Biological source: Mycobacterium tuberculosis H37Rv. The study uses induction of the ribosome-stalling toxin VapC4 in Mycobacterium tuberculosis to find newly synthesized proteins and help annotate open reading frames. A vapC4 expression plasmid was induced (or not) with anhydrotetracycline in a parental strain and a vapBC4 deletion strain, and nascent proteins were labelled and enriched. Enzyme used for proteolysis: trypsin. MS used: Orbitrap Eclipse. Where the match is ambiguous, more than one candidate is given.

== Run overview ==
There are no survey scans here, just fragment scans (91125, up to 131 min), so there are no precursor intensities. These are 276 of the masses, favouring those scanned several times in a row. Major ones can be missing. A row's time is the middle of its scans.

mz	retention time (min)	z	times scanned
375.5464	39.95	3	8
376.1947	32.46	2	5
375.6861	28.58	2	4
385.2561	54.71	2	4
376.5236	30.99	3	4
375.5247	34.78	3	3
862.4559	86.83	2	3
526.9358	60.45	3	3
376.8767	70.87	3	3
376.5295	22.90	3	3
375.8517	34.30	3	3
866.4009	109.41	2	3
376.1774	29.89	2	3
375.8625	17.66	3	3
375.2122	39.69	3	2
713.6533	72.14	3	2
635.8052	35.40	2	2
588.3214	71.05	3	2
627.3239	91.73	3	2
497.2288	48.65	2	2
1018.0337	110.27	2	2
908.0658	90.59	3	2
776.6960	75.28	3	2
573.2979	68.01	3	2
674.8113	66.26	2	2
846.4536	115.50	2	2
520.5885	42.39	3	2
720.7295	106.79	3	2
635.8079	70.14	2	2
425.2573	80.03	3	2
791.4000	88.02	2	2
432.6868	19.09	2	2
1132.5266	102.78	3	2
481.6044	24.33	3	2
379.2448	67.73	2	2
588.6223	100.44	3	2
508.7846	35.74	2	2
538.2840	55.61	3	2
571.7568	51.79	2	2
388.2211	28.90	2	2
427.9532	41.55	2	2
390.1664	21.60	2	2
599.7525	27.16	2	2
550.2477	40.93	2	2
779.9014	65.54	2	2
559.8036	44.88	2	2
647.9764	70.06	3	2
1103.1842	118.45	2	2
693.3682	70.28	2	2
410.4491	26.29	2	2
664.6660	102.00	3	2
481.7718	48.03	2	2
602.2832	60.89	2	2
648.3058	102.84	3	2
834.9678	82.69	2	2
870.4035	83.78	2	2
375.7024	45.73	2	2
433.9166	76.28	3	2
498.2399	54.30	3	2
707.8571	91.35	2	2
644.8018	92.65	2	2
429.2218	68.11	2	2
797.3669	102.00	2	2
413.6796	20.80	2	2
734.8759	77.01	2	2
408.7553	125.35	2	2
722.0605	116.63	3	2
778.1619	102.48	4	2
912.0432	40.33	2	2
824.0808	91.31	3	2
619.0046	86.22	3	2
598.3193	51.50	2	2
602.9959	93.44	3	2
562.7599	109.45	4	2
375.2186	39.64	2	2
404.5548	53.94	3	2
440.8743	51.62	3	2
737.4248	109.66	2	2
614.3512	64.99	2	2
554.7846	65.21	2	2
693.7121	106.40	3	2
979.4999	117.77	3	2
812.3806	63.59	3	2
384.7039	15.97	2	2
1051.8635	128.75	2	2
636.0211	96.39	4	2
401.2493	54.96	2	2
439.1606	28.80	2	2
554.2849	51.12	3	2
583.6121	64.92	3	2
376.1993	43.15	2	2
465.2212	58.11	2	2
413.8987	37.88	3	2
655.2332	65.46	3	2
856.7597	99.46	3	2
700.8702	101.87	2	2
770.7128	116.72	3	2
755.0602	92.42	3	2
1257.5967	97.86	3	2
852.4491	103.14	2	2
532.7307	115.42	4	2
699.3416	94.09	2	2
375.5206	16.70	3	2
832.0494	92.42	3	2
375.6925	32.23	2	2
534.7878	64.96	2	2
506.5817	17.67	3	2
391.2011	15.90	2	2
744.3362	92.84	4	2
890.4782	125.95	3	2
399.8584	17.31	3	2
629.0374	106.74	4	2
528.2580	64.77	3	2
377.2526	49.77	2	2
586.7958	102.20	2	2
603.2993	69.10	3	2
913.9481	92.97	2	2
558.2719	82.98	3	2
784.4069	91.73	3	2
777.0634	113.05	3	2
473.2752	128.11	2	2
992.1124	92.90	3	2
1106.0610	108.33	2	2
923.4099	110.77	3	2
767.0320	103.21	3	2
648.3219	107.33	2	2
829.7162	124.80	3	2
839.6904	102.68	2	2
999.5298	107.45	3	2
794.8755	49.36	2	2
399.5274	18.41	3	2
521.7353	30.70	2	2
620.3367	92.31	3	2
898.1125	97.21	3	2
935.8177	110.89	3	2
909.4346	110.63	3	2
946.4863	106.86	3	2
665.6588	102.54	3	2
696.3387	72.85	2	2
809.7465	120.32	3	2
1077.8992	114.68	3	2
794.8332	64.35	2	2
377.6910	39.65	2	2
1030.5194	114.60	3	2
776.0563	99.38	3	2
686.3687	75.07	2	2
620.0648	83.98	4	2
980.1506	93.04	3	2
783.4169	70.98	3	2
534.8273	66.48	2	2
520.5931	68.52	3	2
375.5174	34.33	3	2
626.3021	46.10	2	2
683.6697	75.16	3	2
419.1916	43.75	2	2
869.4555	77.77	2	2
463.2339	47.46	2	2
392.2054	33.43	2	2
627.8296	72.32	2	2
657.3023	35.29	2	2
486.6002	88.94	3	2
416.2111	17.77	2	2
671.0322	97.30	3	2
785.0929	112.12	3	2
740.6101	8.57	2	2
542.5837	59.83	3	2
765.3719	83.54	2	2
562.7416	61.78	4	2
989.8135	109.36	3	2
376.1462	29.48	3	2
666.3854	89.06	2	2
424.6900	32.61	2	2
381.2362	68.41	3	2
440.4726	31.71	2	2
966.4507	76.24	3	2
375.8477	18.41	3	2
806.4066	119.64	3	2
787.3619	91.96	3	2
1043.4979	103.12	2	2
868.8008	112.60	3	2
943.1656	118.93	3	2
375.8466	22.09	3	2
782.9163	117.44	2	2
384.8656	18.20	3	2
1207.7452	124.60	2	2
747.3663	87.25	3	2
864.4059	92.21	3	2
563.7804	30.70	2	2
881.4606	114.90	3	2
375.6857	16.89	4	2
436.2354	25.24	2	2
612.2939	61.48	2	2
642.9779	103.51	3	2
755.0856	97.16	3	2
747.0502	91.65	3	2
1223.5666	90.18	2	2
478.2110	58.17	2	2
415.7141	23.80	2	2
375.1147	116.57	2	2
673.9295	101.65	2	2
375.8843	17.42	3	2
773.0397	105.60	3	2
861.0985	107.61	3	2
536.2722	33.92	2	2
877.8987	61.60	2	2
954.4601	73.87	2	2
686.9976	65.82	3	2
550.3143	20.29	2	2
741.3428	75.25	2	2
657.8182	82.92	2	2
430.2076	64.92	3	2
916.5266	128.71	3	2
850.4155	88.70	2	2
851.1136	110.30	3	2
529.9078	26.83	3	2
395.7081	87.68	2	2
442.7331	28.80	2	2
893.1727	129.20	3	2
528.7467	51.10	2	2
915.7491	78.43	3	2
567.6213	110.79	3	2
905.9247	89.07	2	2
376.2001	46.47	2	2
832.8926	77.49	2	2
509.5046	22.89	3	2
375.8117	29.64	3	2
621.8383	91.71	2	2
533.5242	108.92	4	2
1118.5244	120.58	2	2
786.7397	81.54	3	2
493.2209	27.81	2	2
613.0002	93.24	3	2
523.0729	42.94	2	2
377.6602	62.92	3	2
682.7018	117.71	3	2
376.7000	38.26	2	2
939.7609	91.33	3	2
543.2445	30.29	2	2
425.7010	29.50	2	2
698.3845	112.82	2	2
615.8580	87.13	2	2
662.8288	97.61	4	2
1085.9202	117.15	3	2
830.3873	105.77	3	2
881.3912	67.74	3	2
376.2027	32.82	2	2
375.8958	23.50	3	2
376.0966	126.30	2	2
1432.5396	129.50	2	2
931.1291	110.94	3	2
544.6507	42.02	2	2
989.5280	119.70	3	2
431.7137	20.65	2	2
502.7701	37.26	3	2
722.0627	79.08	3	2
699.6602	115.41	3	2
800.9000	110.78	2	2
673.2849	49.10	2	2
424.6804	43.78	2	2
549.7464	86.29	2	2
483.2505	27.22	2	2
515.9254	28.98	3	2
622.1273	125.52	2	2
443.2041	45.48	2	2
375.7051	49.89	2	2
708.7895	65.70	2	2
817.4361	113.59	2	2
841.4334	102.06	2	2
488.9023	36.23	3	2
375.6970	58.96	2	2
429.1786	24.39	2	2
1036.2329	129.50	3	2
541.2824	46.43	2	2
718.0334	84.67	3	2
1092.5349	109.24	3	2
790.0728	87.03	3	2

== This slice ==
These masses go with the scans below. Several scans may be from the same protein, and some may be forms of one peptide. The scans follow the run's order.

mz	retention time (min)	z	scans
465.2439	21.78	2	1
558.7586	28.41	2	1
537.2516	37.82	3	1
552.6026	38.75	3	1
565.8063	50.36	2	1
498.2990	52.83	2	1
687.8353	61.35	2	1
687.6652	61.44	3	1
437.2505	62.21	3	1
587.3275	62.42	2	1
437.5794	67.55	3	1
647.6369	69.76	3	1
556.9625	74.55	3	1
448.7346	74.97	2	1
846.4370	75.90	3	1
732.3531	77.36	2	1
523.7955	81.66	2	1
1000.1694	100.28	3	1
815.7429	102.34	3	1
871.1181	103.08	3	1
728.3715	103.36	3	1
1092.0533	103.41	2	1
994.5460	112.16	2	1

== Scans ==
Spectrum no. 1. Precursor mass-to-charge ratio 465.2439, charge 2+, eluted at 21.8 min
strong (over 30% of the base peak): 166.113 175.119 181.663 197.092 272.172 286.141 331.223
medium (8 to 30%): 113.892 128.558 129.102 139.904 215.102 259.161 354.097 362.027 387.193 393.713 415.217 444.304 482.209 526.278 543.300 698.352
Fragment ions:
- 175.119: y1 +R
- 331.223: y2 +R
- 543.300: y4 +PD
- 393.713: y7²⁺ +AAT
- 215.102: b2 +[+42.0106]-TA
- 286.141: b3 +A
- 387.193: b4 +T
- 526.278: y4-NH3
- 698.352: y6-NH3
- 197.092: b2-H2O
Peptide matches:
* [+42.0106]-TAATPDRR, 99%

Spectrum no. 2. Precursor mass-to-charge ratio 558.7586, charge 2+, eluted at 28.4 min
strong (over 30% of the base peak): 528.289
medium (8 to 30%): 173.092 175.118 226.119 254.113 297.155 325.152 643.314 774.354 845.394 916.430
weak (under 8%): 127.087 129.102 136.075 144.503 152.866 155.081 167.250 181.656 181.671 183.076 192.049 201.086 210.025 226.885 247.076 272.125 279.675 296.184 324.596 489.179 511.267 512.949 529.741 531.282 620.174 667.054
Fragment ions:
- 175.118: y1 +R
- 528.289: y4 +PQQ
- 643.314: y5 +D
- 774.354: y6 +M
- 845.394: y7 +A
- 916.430: y8 +A
- 201.086: b2 +EA
- 272.125: b3 +A
- 511.267: y4-NH3
- 183.076: b2-H2O
- 254.113: b3-H2O
- 325.152: b4-H2O
- 173.092: a2
- 226.119: int PQ
- 247.076: int MD
Peptide matches:
* EAAAMDPQQR, 99%

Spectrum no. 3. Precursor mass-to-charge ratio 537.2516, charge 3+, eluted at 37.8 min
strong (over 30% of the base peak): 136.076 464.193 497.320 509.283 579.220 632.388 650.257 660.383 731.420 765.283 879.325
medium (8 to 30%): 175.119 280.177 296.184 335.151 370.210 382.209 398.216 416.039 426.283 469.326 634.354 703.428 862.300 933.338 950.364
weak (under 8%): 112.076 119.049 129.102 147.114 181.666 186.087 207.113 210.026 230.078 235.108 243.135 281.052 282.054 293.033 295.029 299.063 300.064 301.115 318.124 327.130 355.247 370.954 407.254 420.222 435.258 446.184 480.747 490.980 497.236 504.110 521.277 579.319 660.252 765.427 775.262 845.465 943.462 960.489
Fragment ions:
- 175.119: y1 +R
- 335.151: y2 +C[+57.0215]
- 464.193: y3 +E
- 579.220: y4 +D
- 650.257: y5 +A
- 765.283: y6 +D
- 879.325: y7 +N
- 950.364: y8 +A
- 355.247: b3 +RVV
- 426.283: b4 +A
- 497.320: b5 +A
- 660.383: b6 +Y
- 731.420: b7 +A
- 845.465: b8 +N
- 960.489: b9 +D
- 480.747: b9²⁺
- 318.124: y2-NH3
- 446.184: y3-H2O
- 862.300: y7-NH3
- 933.338: y8-NH3
- 943.462: b9-NH3
- 469.326: a5
- 632.388: a6
- 703.428: a7
- 186.087: int AN
- 207.113: int AY-CO
- 230.078: int ND
- 235.108: int AY
- 301.115: int AND
- 136.076: imm(Y)
Peptide matches:
* RVVAAYANDADEC[+57.0215]R, 99%

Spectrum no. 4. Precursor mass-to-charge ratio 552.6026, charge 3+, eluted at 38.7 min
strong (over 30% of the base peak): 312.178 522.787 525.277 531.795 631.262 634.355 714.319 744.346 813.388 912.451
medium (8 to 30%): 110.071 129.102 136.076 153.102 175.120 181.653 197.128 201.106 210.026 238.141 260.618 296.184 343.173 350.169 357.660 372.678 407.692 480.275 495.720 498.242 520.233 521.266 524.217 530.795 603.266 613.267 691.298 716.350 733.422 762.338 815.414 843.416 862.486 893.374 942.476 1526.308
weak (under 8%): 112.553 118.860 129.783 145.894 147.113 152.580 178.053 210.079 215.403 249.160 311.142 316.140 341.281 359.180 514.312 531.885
Fragment ions:
- 175.120: y1 +R
- 312.178: y2 +H
- 498.242: y4 +AD
- 613.267: y5 +D
- 714.319: y6 +T
- 357.660: y6²⁺
- 813.388: y7 +V
- 912.451: y8 +V
- 343.173: b3 +RAD
- 631.262: b5 +C[+57.0215]Q
- 316.140: b5²⁺
- 744.346: b6 +I
- 372.678: b6²⁺
- 843.416: b7 +V
- 942.476: b8 +V
- 603.266: a5
- 716.350: a6
- 110.071: imm(H)
Peptide matches:
* RADC[+57.0215]QIVVTDADHR, 99%

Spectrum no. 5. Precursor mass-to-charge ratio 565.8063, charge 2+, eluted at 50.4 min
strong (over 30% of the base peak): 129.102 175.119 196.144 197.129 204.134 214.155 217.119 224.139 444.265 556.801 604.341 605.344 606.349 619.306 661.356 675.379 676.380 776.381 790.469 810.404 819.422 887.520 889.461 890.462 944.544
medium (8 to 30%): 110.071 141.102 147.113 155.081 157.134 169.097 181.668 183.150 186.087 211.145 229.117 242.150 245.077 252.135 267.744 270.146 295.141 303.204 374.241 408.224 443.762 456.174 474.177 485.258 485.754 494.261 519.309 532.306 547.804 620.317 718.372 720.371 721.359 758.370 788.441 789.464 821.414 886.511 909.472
Fragment ions:
- 147.113: y1 +K
- 204.134: y2 +G
- 303.204: y3 +V
- 374.241: y4 +A
- 532.306: y6 +GT
- 661.356: y7 +E
- 776.381: y8 +D
- 889.461: y9 +I
- 242.150: b2 +QL
- 129.102: y1-H2O
- 758.370: y8-H2O
- 224.139: b2-H2O
- 810.404: b8-H2O
- 909.472: b9-H2O
- 214.155: a2
- 556.801: prec-H2O²⁺
- 890.462: y9 13C
Peptide matches:
* QLIDEGTAVGK, 99%

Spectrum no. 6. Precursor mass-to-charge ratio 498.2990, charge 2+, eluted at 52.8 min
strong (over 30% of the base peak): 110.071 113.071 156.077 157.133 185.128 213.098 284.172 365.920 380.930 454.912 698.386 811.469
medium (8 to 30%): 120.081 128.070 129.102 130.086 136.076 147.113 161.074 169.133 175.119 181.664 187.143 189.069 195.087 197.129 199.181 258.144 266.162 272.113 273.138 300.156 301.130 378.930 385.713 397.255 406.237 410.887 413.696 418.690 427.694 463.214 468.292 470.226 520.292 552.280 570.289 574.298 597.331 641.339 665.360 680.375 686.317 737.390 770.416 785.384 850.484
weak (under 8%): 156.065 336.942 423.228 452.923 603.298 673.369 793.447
Fragment ions:
- 147.113: y1 +K
- 284.172: y2 +H
- 397.255: y3 +L
- 468.292: y4 +A
- 597.331: y5 +E
- 698.386: y6 +T
- 811.469: y7 +I
- 406.237: y7²⁺
- 185.128: b2 +AI
- 129.102: y1-H2O
- 130.086: y1-NH3
- 266.162: y2-H2O
- 680.375: y6-H2O
- 157.133: a2
- 110.071: imm(H)
Peptide matches:
* AIITEALHK, 99%

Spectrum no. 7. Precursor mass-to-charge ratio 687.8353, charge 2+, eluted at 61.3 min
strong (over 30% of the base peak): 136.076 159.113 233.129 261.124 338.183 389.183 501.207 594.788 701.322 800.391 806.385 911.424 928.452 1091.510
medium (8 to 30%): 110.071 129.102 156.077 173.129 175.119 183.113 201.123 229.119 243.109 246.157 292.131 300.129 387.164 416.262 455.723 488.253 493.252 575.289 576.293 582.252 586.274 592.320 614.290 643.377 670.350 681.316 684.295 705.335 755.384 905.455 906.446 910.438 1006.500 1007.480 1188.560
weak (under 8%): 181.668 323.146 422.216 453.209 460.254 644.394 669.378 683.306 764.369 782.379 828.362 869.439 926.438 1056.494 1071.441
Fragment ions:
- 323.146: b4
- 422.216: b5 +V
- 493.252: b6 +A
- 592.320: b7 +V
- 755.384: b8 +Y
- 201.123: y2-H2O
- 110.071: imm(H)
- 136.076: imm(Y)
Peptide matches:
* GAHGVAVYNGETVT, 90%

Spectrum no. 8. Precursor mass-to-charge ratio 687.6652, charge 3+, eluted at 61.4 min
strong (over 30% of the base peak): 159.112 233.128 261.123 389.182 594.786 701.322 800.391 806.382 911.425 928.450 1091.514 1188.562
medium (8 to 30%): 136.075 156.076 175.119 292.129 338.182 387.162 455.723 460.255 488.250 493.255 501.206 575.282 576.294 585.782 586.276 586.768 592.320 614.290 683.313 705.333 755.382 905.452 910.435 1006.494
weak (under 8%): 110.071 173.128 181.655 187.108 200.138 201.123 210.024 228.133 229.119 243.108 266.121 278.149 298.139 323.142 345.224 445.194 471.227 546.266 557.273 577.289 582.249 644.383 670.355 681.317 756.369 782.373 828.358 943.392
Relative to scan 7, the neutral mass is about 686.32 Da heavier. Recurring here: scan 7's b4, b6, b7 and b8.
Fragment ions:
- 175.119: y1 +R
- 345.224: y3 +VA
- 576.294: y5 +C[+57.0215]A
- 705.333: y6 +E
- 806.382: y7 +T
- 905.452: y8 +V
- 1006.494: y9 +T
- 266.121: b3 +GAH
- 323.142: b4 +G
- 493.255: b6 +VA
- 592.320: b7 +V
- 755.382: b8 +Y
- 110.071: imm(H)
- 136.075: imm(Y)
Peptide matches:
* GAHGVAVYNGETVTEC[+57.0215]AVAR, 90%

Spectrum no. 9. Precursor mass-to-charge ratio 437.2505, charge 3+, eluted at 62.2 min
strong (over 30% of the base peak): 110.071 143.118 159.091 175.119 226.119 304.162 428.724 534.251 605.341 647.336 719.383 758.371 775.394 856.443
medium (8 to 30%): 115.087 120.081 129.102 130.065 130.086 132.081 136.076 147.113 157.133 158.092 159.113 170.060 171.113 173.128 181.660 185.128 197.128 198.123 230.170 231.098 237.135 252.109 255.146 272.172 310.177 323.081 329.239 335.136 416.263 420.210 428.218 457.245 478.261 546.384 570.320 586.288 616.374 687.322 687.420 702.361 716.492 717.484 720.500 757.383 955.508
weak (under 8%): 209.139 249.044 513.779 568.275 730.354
Fragment ions:
- 175.119: y1 +R
- 272.172: y2 +P
- 605.341: y5 +GYI
- 719.383: y6 +N
- 856.443: y7 +H
- 428.724: y7²⁺
- 955.508: y8 +V
- 478.261: y8²⁺
- 513.779: y9²⁺ +A
- 570.320: y10²⁺ +L
- 171.113: b2 +AV
- 158.092: y1-NH3
- 255.146: y2-NH3
- 702.361: y6-NH3
- 420.210: y7-NH3²⁺
- 143.118: a2
- 157.133: int LA-CO
- 185.128: int LA
- 209.139: int VH-CO
- 237.135: int VH
- 252.109: int HN
- 335.136: int NGY
- 110.071: imm(H)
- 136.076: imm(Y)
Peptide matches:
* AVLAVHNGYIPR, 99%

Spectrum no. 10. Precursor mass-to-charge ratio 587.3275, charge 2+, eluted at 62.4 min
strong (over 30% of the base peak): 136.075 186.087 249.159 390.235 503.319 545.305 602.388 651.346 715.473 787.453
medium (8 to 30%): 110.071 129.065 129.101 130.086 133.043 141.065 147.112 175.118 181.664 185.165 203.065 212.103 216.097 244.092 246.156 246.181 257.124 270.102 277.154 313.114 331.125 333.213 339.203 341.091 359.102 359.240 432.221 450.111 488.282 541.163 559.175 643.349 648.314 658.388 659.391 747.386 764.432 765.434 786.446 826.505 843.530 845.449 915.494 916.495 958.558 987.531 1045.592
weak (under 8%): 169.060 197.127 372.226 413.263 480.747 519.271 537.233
Fragment ions:
- 147.112: y1 +K
- 246.181: y2 +V
- 333.213: y3 +S
- 390.235: y4 +G
- 503.319: y5 +I
- 602.388: y6 +V
- 715.473: y7 +L
- 843.530: y8 +Q
- 958.558: y9 +D
- 1045.592: y10 +S
- 129.065: b2 +AG
- 216.097: b3 +S
- 331.125: b4 +D
- 129.101: y1-H2O
- 130.086: y1-NH3
- 372.226: y4-H2O
- 826.505: y8-NH3
- 413.263: y8-H2O²⁺
- 313.114: b4-H2O
Peptide matches:
* AGSDQLVIGSVK, 99%
Likely co-fragmented peptide: ANAEQILGEAR (2+), giving y1 175.118, b2 186.087, y2 246.156, b3 257.124, y4 432.221, y5 545.305, y6 658.388, y7 786.446, y8 915.494

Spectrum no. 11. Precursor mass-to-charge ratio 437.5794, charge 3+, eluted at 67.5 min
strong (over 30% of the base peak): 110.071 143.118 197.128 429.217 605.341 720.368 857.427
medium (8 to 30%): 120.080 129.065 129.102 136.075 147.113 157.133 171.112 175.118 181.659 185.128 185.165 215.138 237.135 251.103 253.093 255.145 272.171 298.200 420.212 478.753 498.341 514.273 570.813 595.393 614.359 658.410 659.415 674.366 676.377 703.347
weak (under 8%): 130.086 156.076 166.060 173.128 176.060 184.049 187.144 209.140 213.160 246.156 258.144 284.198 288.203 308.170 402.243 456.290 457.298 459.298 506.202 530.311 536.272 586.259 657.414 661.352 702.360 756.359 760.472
Relative to scan 9, the neutral mass is about 0.99 Da heavier. Shared peaks include scan 9's b2, y1, y2 and y5. Moved by the same mass, divided by the ion's charge: that scan's y6 to 720.368, y7 to 857.427, y7²⁺ to 429.217, y8²⁺ to 478.753, y9²⁺ to 514.273.
Fragment ions:
- 175.118: y1 +R
- 272.171: y2 +P
- 605.341: y5 +GYI
- 720.368: y6 +N[+0.9840]
- 857.427: y7 +H
- 429.217: y7²⁺
- 478.753: y8²⁺ +V
- 514.273: y9²⁺ +A
- 570.813: y10²⁺ +L
- 171.112: b2 +AV
- 284.198: b3 +L
- 255.145: y2-NH3
- 530.311: y4-H2O
- 703.347: y6-NH3
- 143.118: a2
- 157.133: int LA-CO
- 185.128: int LA
- 185.165: int VL-CO
- 209.140: int VH-CO
- 213.160: int VL
- 237.135: int VH
- 253.093: int HN[+0.9840]
- 308.170: int AVH
- 110.071: imm(H)
- 136.075: imm(Y)
Peptide matches:
* AVLAVHN[+0.9840]GYIPR, 99%

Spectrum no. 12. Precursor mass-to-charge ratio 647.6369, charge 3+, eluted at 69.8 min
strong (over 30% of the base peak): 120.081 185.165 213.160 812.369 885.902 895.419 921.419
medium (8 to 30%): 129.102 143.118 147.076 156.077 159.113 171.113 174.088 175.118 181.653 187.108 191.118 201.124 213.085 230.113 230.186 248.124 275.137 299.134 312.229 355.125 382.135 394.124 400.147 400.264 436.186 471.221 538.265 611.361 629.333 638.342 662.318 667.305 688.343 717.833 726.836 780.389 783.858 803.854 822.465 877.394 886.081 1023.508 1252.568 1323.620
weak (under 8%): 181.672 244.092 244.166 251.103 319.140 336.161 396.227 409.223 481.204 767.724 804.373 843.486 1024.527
Fragment ions:
- 175.118: y1 +R
- 409.223: y3 +FS
- 538.265: y4 +E
- 667.305: y5 +E
- 780.389: y6 +I
- 895.419: y7 +D
- 1023.508: y8 +K
- 1252.568: y10 +ND
- 1323.620: y11 +A
- 662.318: y11²⁺
- 726.836: y12²⁺ +E
- 783.858: y13²⁺ +N
- 812.369: y14²⁺ +G
- 885.902: y15²⁺ +F
- 921.419: y16²⁺ +A
- 171.113: b2 +VA
- 877.394: y7-H2O
- 717.833: y12-H2O²⁺
- 803.854: y14-NH3²⁺
- 143.118: a2
- 244.092: int NE
- 319.140: int FGN
- 120.081: imm(F)
Peptide matches:
* VAFGNEANDKDIEEFSR, 99%

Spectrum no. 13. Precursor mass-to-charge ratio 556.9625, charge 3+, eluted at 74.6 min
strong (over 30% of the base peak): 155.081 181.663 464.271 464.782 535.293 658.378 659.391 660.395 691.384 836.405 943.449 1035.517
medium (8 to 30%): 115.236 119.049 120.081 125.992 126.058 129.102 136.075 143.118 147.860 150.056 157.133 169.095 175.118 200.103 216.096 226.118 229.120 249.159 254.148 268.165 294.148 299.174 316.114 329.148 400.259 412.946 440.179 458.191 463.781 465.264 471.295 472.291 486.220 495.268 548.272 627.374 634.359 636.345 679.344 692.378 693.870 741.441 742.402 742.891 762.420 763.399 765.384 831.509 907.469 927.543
Fragment ions:
- 294.148: y2 +M[+15.9949]K
- 535.293: y5 +AGL
- 634.359: y6 +V
- 691.384: y7 +G
- 762.420: y8 +A
- 216.096: b2 +TN
- 636.345: b6
- 765.384: b7 +E
- 907.469: b9 +AA
- 1035.517: b11 +AG
- 129.102: y1-H2O
- 471.295: y5-CH4SO
Peptide matches:
* TNLGHLEAAAGVAGLM[+15.9949]K, 99%

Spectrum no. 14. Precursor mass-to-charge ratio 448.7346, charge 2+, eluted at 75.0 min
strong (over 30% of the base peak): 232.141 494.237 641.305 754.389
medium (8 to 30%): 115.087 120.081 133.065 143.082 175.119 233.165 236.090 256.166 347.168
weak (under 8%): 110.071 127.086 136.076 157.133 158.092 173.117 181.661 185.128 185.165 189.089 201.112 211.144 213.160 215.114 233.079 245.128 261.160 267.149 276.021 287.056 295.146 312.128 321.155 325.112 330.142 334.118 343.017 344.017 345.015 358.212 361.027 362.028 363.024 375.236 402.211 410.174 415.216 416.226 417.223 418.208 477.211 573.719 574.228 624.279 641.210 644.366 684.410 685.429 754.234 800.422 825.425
Fragment ions:
- 175.119: y1 +R
- 232.141: y2 +G
- 347.168: y3 +D
- 494.237: y4 +F
- 641.305: y5 +F
- 321.155: y5²⁺
- 754.389: y6 +L
- 825.425: y7 +A
- 143.082: b2 +AA
- 256.166: b3 +L
- 158.092: y1-NH3
- 215.114: y2-NH3
- 330.142: y3-NH3
- 477.211: y4-NH3
- 624.279: y5-NH3
- 115.087: a2
- 157.133: int AL-CO
- 185.128: int AL
- 233.165: int LF-CO
- 261.160: int LF
- 267.149: int FF-CO
- 295.146: int FF
- 410.174: int FFD
- 120.081: imm(F)
Peptide matches:
* AALFFDGR, 99%

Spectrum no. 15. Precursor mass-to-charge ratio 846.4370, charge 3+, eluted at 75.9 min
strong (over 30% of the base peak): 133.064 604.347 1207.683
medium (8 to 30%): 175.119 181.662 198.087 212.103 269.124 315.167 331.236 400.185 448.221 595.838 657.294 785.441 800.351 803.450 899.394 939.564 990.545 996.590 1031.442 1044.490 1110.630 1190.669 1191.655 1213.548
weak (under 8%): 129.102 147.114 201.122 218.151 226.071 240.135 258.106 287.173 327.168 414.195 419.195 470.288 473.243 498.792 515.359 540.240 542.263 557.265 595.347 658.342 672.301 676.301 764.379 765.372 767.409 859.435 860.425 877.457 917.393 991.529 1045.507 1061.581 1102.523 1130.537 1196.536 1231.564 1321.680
Fragment ions:
- 147.114: y1 +K
- 218.151: y2 +A
- 331.236: y3 +L
- 515.359: y5 +AL
- 939.564: y9
- 470.288: y9²⁺
- 996.590: y10 +G
- 498.792: y10²⁺
- 1110.630: y11 +N
- 1207.683: y12 +P
- 604.347: y12²⁺
- 315.167: b4
- 557.265: b6 +NQ
- 672.301: b7 +D
- 800.351: b9 +GA
- 1031.442: b12 +SSG
- 1231.564: b14 +VT
- 129.102: y1-H2O
- 201.122: y2-NH3
- 1190.669: y12-NH3
- 595.838: y12-NH3²⁺
- 198.087: b3-H2O
- 540.240: b6-NH3
- 1213.548: b14-H2O
- 287.173: a4
- 212.103: int PN
- 269.124: int PNG
Peptide matches:
* GSAVNQDGASSGVTVPNGPAQQALLAK, 99%

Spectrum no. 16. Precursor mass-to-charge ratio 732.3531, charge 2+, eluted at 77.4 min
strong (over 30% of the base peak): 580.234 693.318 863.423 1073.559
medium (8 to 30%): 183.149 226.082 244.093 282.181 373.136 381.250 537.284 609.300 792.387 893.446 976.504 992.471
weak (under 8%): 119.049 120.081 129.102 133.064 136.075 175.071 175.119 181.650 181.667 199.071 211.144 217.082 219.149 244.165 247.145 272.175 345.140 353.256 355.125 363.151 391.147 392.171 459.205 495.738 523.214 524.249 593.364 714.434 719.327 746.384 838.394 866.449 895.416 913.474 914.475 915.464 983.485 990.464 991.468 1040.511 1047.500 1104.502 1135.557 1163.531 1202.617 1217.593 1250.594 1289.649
Fragment ions:
- 175.119: y1 +R
- 392.171: y3 +GC[+57.0215]
- 523.214: y4 +M
- 580.234: y5 +G
- 693.318: y6 +I
- 792.387: y7 +V
- 863.423: y8 +A
- 976.504: y9 +I
- 1073.559: y10 +P
- 537.284: y10²⁺
- 1289.649: y12 +SE
- 175.071: b2 +SS
- 391.147: b4 +SE
- 244.093: b3-H2O
- 373.136: b4-H2O
- 363.151: a4
- 183.149: int PI-CO
- 199.071: int SE-H2O
- 211.144: int PI
- 217.082: int SE
- 282.181: int PIA
- 381.250: int PIAV
Peptide matches:
* SSSEPIAVIGMGC[+57.0215]R, 99%

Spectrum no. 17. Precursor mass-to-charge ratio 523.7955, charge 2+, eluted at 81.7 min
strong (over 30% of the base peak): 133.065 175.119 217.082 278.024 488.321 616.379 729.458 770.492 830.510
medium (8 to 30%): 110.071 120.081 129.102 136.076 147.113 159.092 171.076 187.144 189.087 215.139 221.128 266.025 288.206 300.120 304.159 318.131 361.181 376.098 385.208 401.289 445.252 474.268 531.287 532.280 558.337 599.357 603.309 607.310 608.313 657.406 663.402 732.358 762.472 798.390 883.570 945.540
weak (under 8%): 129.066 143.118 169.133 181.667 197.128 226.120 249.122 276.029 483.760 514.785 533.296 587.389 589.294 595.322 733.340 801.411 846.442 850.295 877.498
Fragment ions:
- 175.119: y1 +R
- 288.206: y2 +L
- 401.289: y3 +L
- 488.321: y4 +S
- 616.379: y5 +Q
- 729.458: y6 +I
- 830.510: y7 +T
- 945.540: y8 +D
- 217.082: b2 +TD
- 318.131: b3 +T
- 599.357: y5-NH3
- 300.120: b3-H2O
- 189.087: a2
- 514.785: prec-H2O²⁺
Peptide matches:
* TDTIQSLLR, 99%
Likely co-fragmented peptide: LTDDDKLLVLAQAR (3+), giving b2 215.139, y4 445.252, y5 558.337, y6 657.406, y7 770.492, y8 883.570

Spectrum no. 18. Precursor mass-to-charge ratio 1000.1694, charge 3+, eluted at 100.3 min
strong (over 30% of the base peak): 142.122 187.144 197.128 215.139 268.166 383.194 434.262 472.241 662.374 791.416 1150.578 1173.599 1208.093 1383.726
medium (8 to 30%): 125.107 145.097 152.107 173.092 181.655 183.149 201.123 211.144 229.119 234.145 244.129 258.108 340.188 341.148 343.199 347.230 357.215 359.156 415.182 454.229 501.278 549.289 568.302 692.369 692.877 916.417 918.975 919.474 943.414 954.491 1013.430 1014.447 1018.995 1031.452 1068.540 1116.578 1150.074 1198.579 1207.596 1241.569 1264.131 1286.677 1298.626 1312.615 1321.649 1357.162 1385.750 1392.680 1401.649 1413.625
Fragment ions:
- 234.145: y2 +SK
- 347.230: y3 +L
- 434.262: y4 +S
- 549.289: y5 +D
- 662.374: y6 +L
- 791.416: y7 +E
- 501.278: y9²⁺ +PI
- 1116.578: y10 +D
- 1173.599: y11 +G
- 1286.677: y12 +L
- 1383.726: y13 +P
- 692.369: y13²⁺
- 918.975: y18²⁺
- 954.491: y19²⁺ +A
- 1018.995: y20²⁺ +E
- 1068.540: y21²⁺ +V
- 1150.074: y22²⁺ +Y
- 1207.596: y23²⁺ +D
- 1264.131: y24²⁺ +I
- 1321.649: y25²⁺ +D
- 1357.162: y26²⁺ +A
- 1392.680: y27²⁺ +A
- 215.139: b2 +LT
- 357.215: b4 +AA
- 472.241: b5 +D
- 1198.579: y23-H2O²⁺
- 197.128: b2-H2O
- 268.166: b3-H2O
- 454.229: b5-H2O
- 187.144: a2
- 145.097: int TA-CO
- 173.092: int TA
- 183.149: int PL-CO
- 201.123: int SL
- 211.144: int PL
- 229.119: int DI
- 244.129: int TAA
- 258.108: int AAD
- 340.188: int PIE
- 359.156: int TAAD
- 383.194: int PLGD
- 415.182: int ADID
- 568.302: int PIELD
- 692.877: y13²⁺ 13C
- 919.474: y18²⁺ 13C
- 1150.578: y22²⁺ 13C
- 1208.093: y23²⁺ 13C
Peptide matches:
* LTAADIDYVEAHGTGTPLGDPIELDSLSK, 99%

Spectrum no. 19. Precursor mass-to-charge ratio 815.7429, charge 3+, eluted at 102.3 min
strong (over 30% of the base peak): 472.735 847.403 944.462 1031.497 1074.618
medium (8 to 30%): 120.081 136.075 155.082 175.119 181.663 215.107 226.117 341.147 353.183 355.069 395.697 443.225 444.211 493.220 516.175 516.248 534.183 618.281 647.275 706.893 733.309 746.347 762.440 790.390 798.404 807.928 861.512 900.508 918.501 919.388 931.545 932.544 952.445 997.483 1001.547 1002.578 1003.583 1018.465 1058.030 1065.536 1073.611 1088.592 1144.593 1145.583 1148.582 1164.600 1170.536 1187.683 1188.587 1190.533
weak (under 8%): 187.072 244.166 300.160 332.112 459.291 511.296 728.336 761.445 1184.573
Fragment ions:
- 175.119: y1 +R
- 493.220: y4 +AC[+57.0215]S
- 790.390: y7 +PSI
- 395.697: y7²⁺
- 847.403: y8 +G
- 944.462: y9 +P
- 472.735: y9²⁺
- 1031.497: y10 +S
- 516.248: y10²⁺
- 1144.593: y11 +L
- 332.112: b3 +ESD
- 534.183: b5 +MA
- 647.275: b6 +L
- 746.347: b7 +V
- 516.175: b5-H2O
- 728.336: b7-H2O
- 1170.536: b12-H2O
Peptide matches:
* ESDMALVGGTNLLLSPGPSIAC[+57.0215]SR, 90%

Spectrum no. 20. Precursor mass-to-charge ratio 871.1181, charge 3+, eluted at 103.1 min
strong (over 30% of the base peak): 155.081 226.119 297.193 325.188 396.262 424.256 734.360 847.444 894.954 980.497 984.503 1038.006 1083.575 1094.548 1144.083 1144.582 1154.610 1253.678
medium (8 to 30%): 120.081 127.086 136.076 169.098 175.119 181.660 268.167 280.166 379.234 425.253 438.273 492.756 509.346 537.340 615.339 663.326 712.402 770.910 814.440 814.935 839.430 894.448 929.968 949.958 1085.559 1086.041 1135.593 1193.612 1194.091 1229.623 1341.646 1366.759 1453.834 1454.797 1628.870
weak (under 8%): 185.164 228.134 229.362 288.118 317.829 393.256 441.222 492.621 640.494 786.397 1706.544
Fragment ions:
- 175.119: y1 +R
- 663.326: y5
- 734.360: y6 +A
- 847.444: y7 +L
- 984.503: y8 +H
- 492.756: y8²⁺
- 1083.575: y9 +V
- 1154.610: y10 +A
- 1253.678: y11 +V
- 1366.759: y12 +L
- 814.440: y15²⁺ +SSS
- 894.448: y16²⁺ +C[+57.0215]
- 929.968: y17²⁺ +A
- 980.497: y18²⁺ +T
- 1038.006: y19²⁺ +D
- 1094.548: y20²⁺ +I
- 1144.083: y21²⁺ +V
- 1193.612: y22²⁺ +V
- 155.081: b2 +GP
- 226.119: b3 +A
- 325.188: b4 +V
- 424.256: b5 +V
- 537.340: b6 +I
- 1086.041: y20-NH3²⁺
- 127.086: a2
- 297.193: a4
- 396.262: a5
- 509.346: a6
- 169.098: int PA
- 268.167: int PAV
- 288.118: int DTA
- 814.935: y15²⁺ 13C
- 894.954: y16²⁺ 13C
- 1144.582: y21²⁺ 13C
Peptide matches:
* GPAVVIDTAC[+57.0215]SSSLVAVHLAC[+57.0215]QSLR, 99%

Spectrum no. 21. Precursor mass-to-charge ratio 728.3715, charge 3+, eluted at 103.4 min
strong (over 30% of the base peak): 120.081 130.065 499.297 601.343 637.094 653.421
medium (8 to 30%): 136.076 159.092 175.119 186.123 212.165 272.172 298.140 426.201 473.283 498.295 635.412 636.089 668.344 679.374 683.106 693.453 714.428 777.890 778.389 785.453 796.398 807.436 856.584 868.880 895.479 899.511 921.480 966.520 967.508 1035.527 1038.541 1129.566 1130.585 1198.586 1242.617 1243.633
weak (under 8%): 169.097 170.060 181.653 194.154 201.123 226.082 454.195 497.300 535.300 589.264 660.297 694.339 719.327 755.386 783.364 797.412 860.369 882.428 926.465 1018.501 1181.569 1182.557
Fragment ions:
- 175.119: y1 +R
- 679.374: y5
- 807.436: y7 +GA
- 921.480: y8 +N
- 1035.527: y9 +N
- 1198.586: y10 +Y
- 1018.501: y9-NH3
- 1181.569: y10-NH3
- 226.082: b2-H2O
- 454.195: b4-H2O
- 967.508: b9-H2O
- 136.076: imm(Y)
Peptide matches:
* ENLDVTTVIYNNGAYDILR, 90%

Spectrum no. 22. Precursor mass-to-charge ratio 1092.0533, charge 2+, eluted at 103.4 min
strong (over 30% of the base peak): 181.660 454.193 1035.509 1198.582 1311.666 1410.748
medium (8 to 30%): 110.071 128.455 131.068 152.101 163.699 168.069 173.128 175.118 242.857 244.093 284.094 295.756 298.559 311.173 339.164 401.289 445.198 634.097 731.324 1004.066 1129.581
Same neutral mass as scan 21, at another charge and at about the same time. Shared peaks include that scan's y1, y9 and y10.
Fragment ions:
- 175.118: y1 +R
- 401.289: y3 +IL
- 1035.509: y9
- 1198.582: y10 +Y
- 1311.666: y11 +I
- 1410.748: y12 +V
- 244.093: b2 +EN
- 339.164: b3-H2O
- 454.193: b4-H2O
Peptide matches:
* ENLDVTTVIYNNGAYDILR, 90%

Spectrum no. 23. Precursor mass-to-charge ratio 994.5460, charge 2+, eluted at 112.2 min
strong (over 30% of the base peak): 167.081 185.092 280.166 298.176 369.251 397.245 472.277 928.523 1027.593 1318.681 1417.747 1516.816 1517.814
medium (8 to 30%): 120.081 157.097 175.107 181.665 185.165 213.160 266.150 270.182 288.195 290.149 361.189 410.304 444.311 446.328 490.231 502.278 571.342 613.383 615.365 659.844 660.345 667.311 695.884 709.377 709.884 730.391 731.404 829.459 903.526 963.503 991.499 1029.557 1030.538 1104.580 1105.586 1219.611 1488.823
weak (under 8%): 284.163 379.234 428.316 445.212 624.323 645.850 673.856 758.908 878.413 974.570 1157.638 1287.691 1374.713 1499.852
Fragment ions:
- 175.107: y2 +VG
- 288.195: y3 +L
- 472.277: y5 +PS
- 571.342: y6 +V
- 290.149: b3 +AAF
- 361.189: b4 +A
- 490.231: b5 +E
- 878.413: b9
- 991.499: b10 +L
- 1104.580: b11 +I
- 1219.611: b12 +D
- 1318.681: b13 +V
- 659.844: b13²⁺
- 1417.747: b14 +V
- 709.377: b14²⁺
- 1516.816: b15 +V
- 758.908: b15²⁺
- 157.097: y2-H2O
- 270.182: y3-H2O
- 615.365: y12-H2O²⁺
- 963.503: a10
- 1488.823: a15
- 280.166: int PSL-H2O
- 298.176: int PSL
- 397.245: int VPSL
- 445.212: int FAEP
- 502.278: int PGPHL
- 120.081: imm(F)
- 660.345: b13²⁺ 13C
- 709.884: b14²⁺ 13C
- 1105.586: b11 13C
- 1517.814: b15 13C
Peptide matches:
* AAFAEPGPHLIDVVVPSLVG, 99%

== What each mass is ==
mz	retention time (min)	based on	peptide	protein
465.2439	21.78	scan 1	[+42.0106]-TAATPDRR	ppsC
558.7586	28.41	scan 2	EAAAMDPQQR	ppsC (or a close relative)
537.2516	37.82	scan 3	RVVAAYANDADEC[+57.0215]R	Uncharacterized protein (I6YC91)
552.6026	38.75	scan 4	RADC[+57.0215]QIVVTDADHR	fadD1
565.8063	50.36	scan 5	QLIDEGTAVGK	fadD1
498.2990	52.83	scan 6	AIITEALHK	ppsC
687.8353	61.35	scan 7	GAHGVAVYNGETVT	fadD1
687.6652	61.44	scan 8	GAHGVAVYNGETVTEC[+57.0215]AVAR	fadD1
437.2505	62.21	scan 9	AVLAVHNGYIPR	ppsC
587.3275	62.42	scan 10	AGSDQLVIGSVK	ppsC
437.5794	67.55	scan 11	AVLAVHN[+0.9840]GYIPR	ppsC
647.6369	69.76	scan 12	VAFGNEANDKDIEEFSR	fadD1
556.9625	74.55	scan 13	TNLGHLEAAAGVAGLM[+15.9949]K	ppsC
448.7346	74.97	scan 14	AALFFDGR	pstB2
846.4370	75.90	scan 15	GSAVNQDGASSGVTVPNGPAQQALLAK	ppsC
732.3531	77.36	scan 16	SSSEPIAVIGMGC[+57.0215]R	ppsC
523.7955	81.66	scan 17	TDTIQSLLR	fadD1
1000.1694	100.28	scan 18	LTAADIDYVEAHGTGTPLGDPIELDSLSK	ppsC
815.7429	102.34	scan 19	ESDMALVGGTNLLLSPGPSIAC[+57.0215]SR	ppsC
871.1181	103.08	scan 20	GPAVVIDTAC[+57.0215]SSSLVAVHLAC[+57.0215]QSLR	ppsC
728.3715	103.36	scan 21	ENLDVTTVIYNNGAYDILR	ilvX
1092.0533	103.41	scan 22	ENLDVTTVIYNNGAYDILR	ilvX
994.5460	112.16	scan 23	AAFAEPGPHLIDVVVPSLVG	ilvX

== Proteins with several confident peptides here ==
- Scans 1, 2, 6, 9, 10, 11, 13, 15, 16, 18, 19 and 20: 11 peptides of Phenolphthiocerol/phthiocerol polyketide synthase subunit C (ppsC, P96202). These scans cover residues 2-18, 32-45, 118-127, 201-225, 228-251, 301-327, 334-362 and 368-408 of its 2188 residues. 1 of the peptides could also come from a close relative.
- Scans 4, 5, 7, 8, 12 and 17: 6 peptides of Medium/long-chain-fatty-acid--CoA ligase FadD17 (fadD1, P72007). These scans cover residues 2-10, 97-110, 268-284, 317-336 and 498-508 of its 532 residues.
- Scans 21, 22 and 23: 2 peptides of Putative acetolactate synthase large subunit IlvX (ilvX, O53554). These scans cover residues 423-441 and 496-515 of its 515 residues.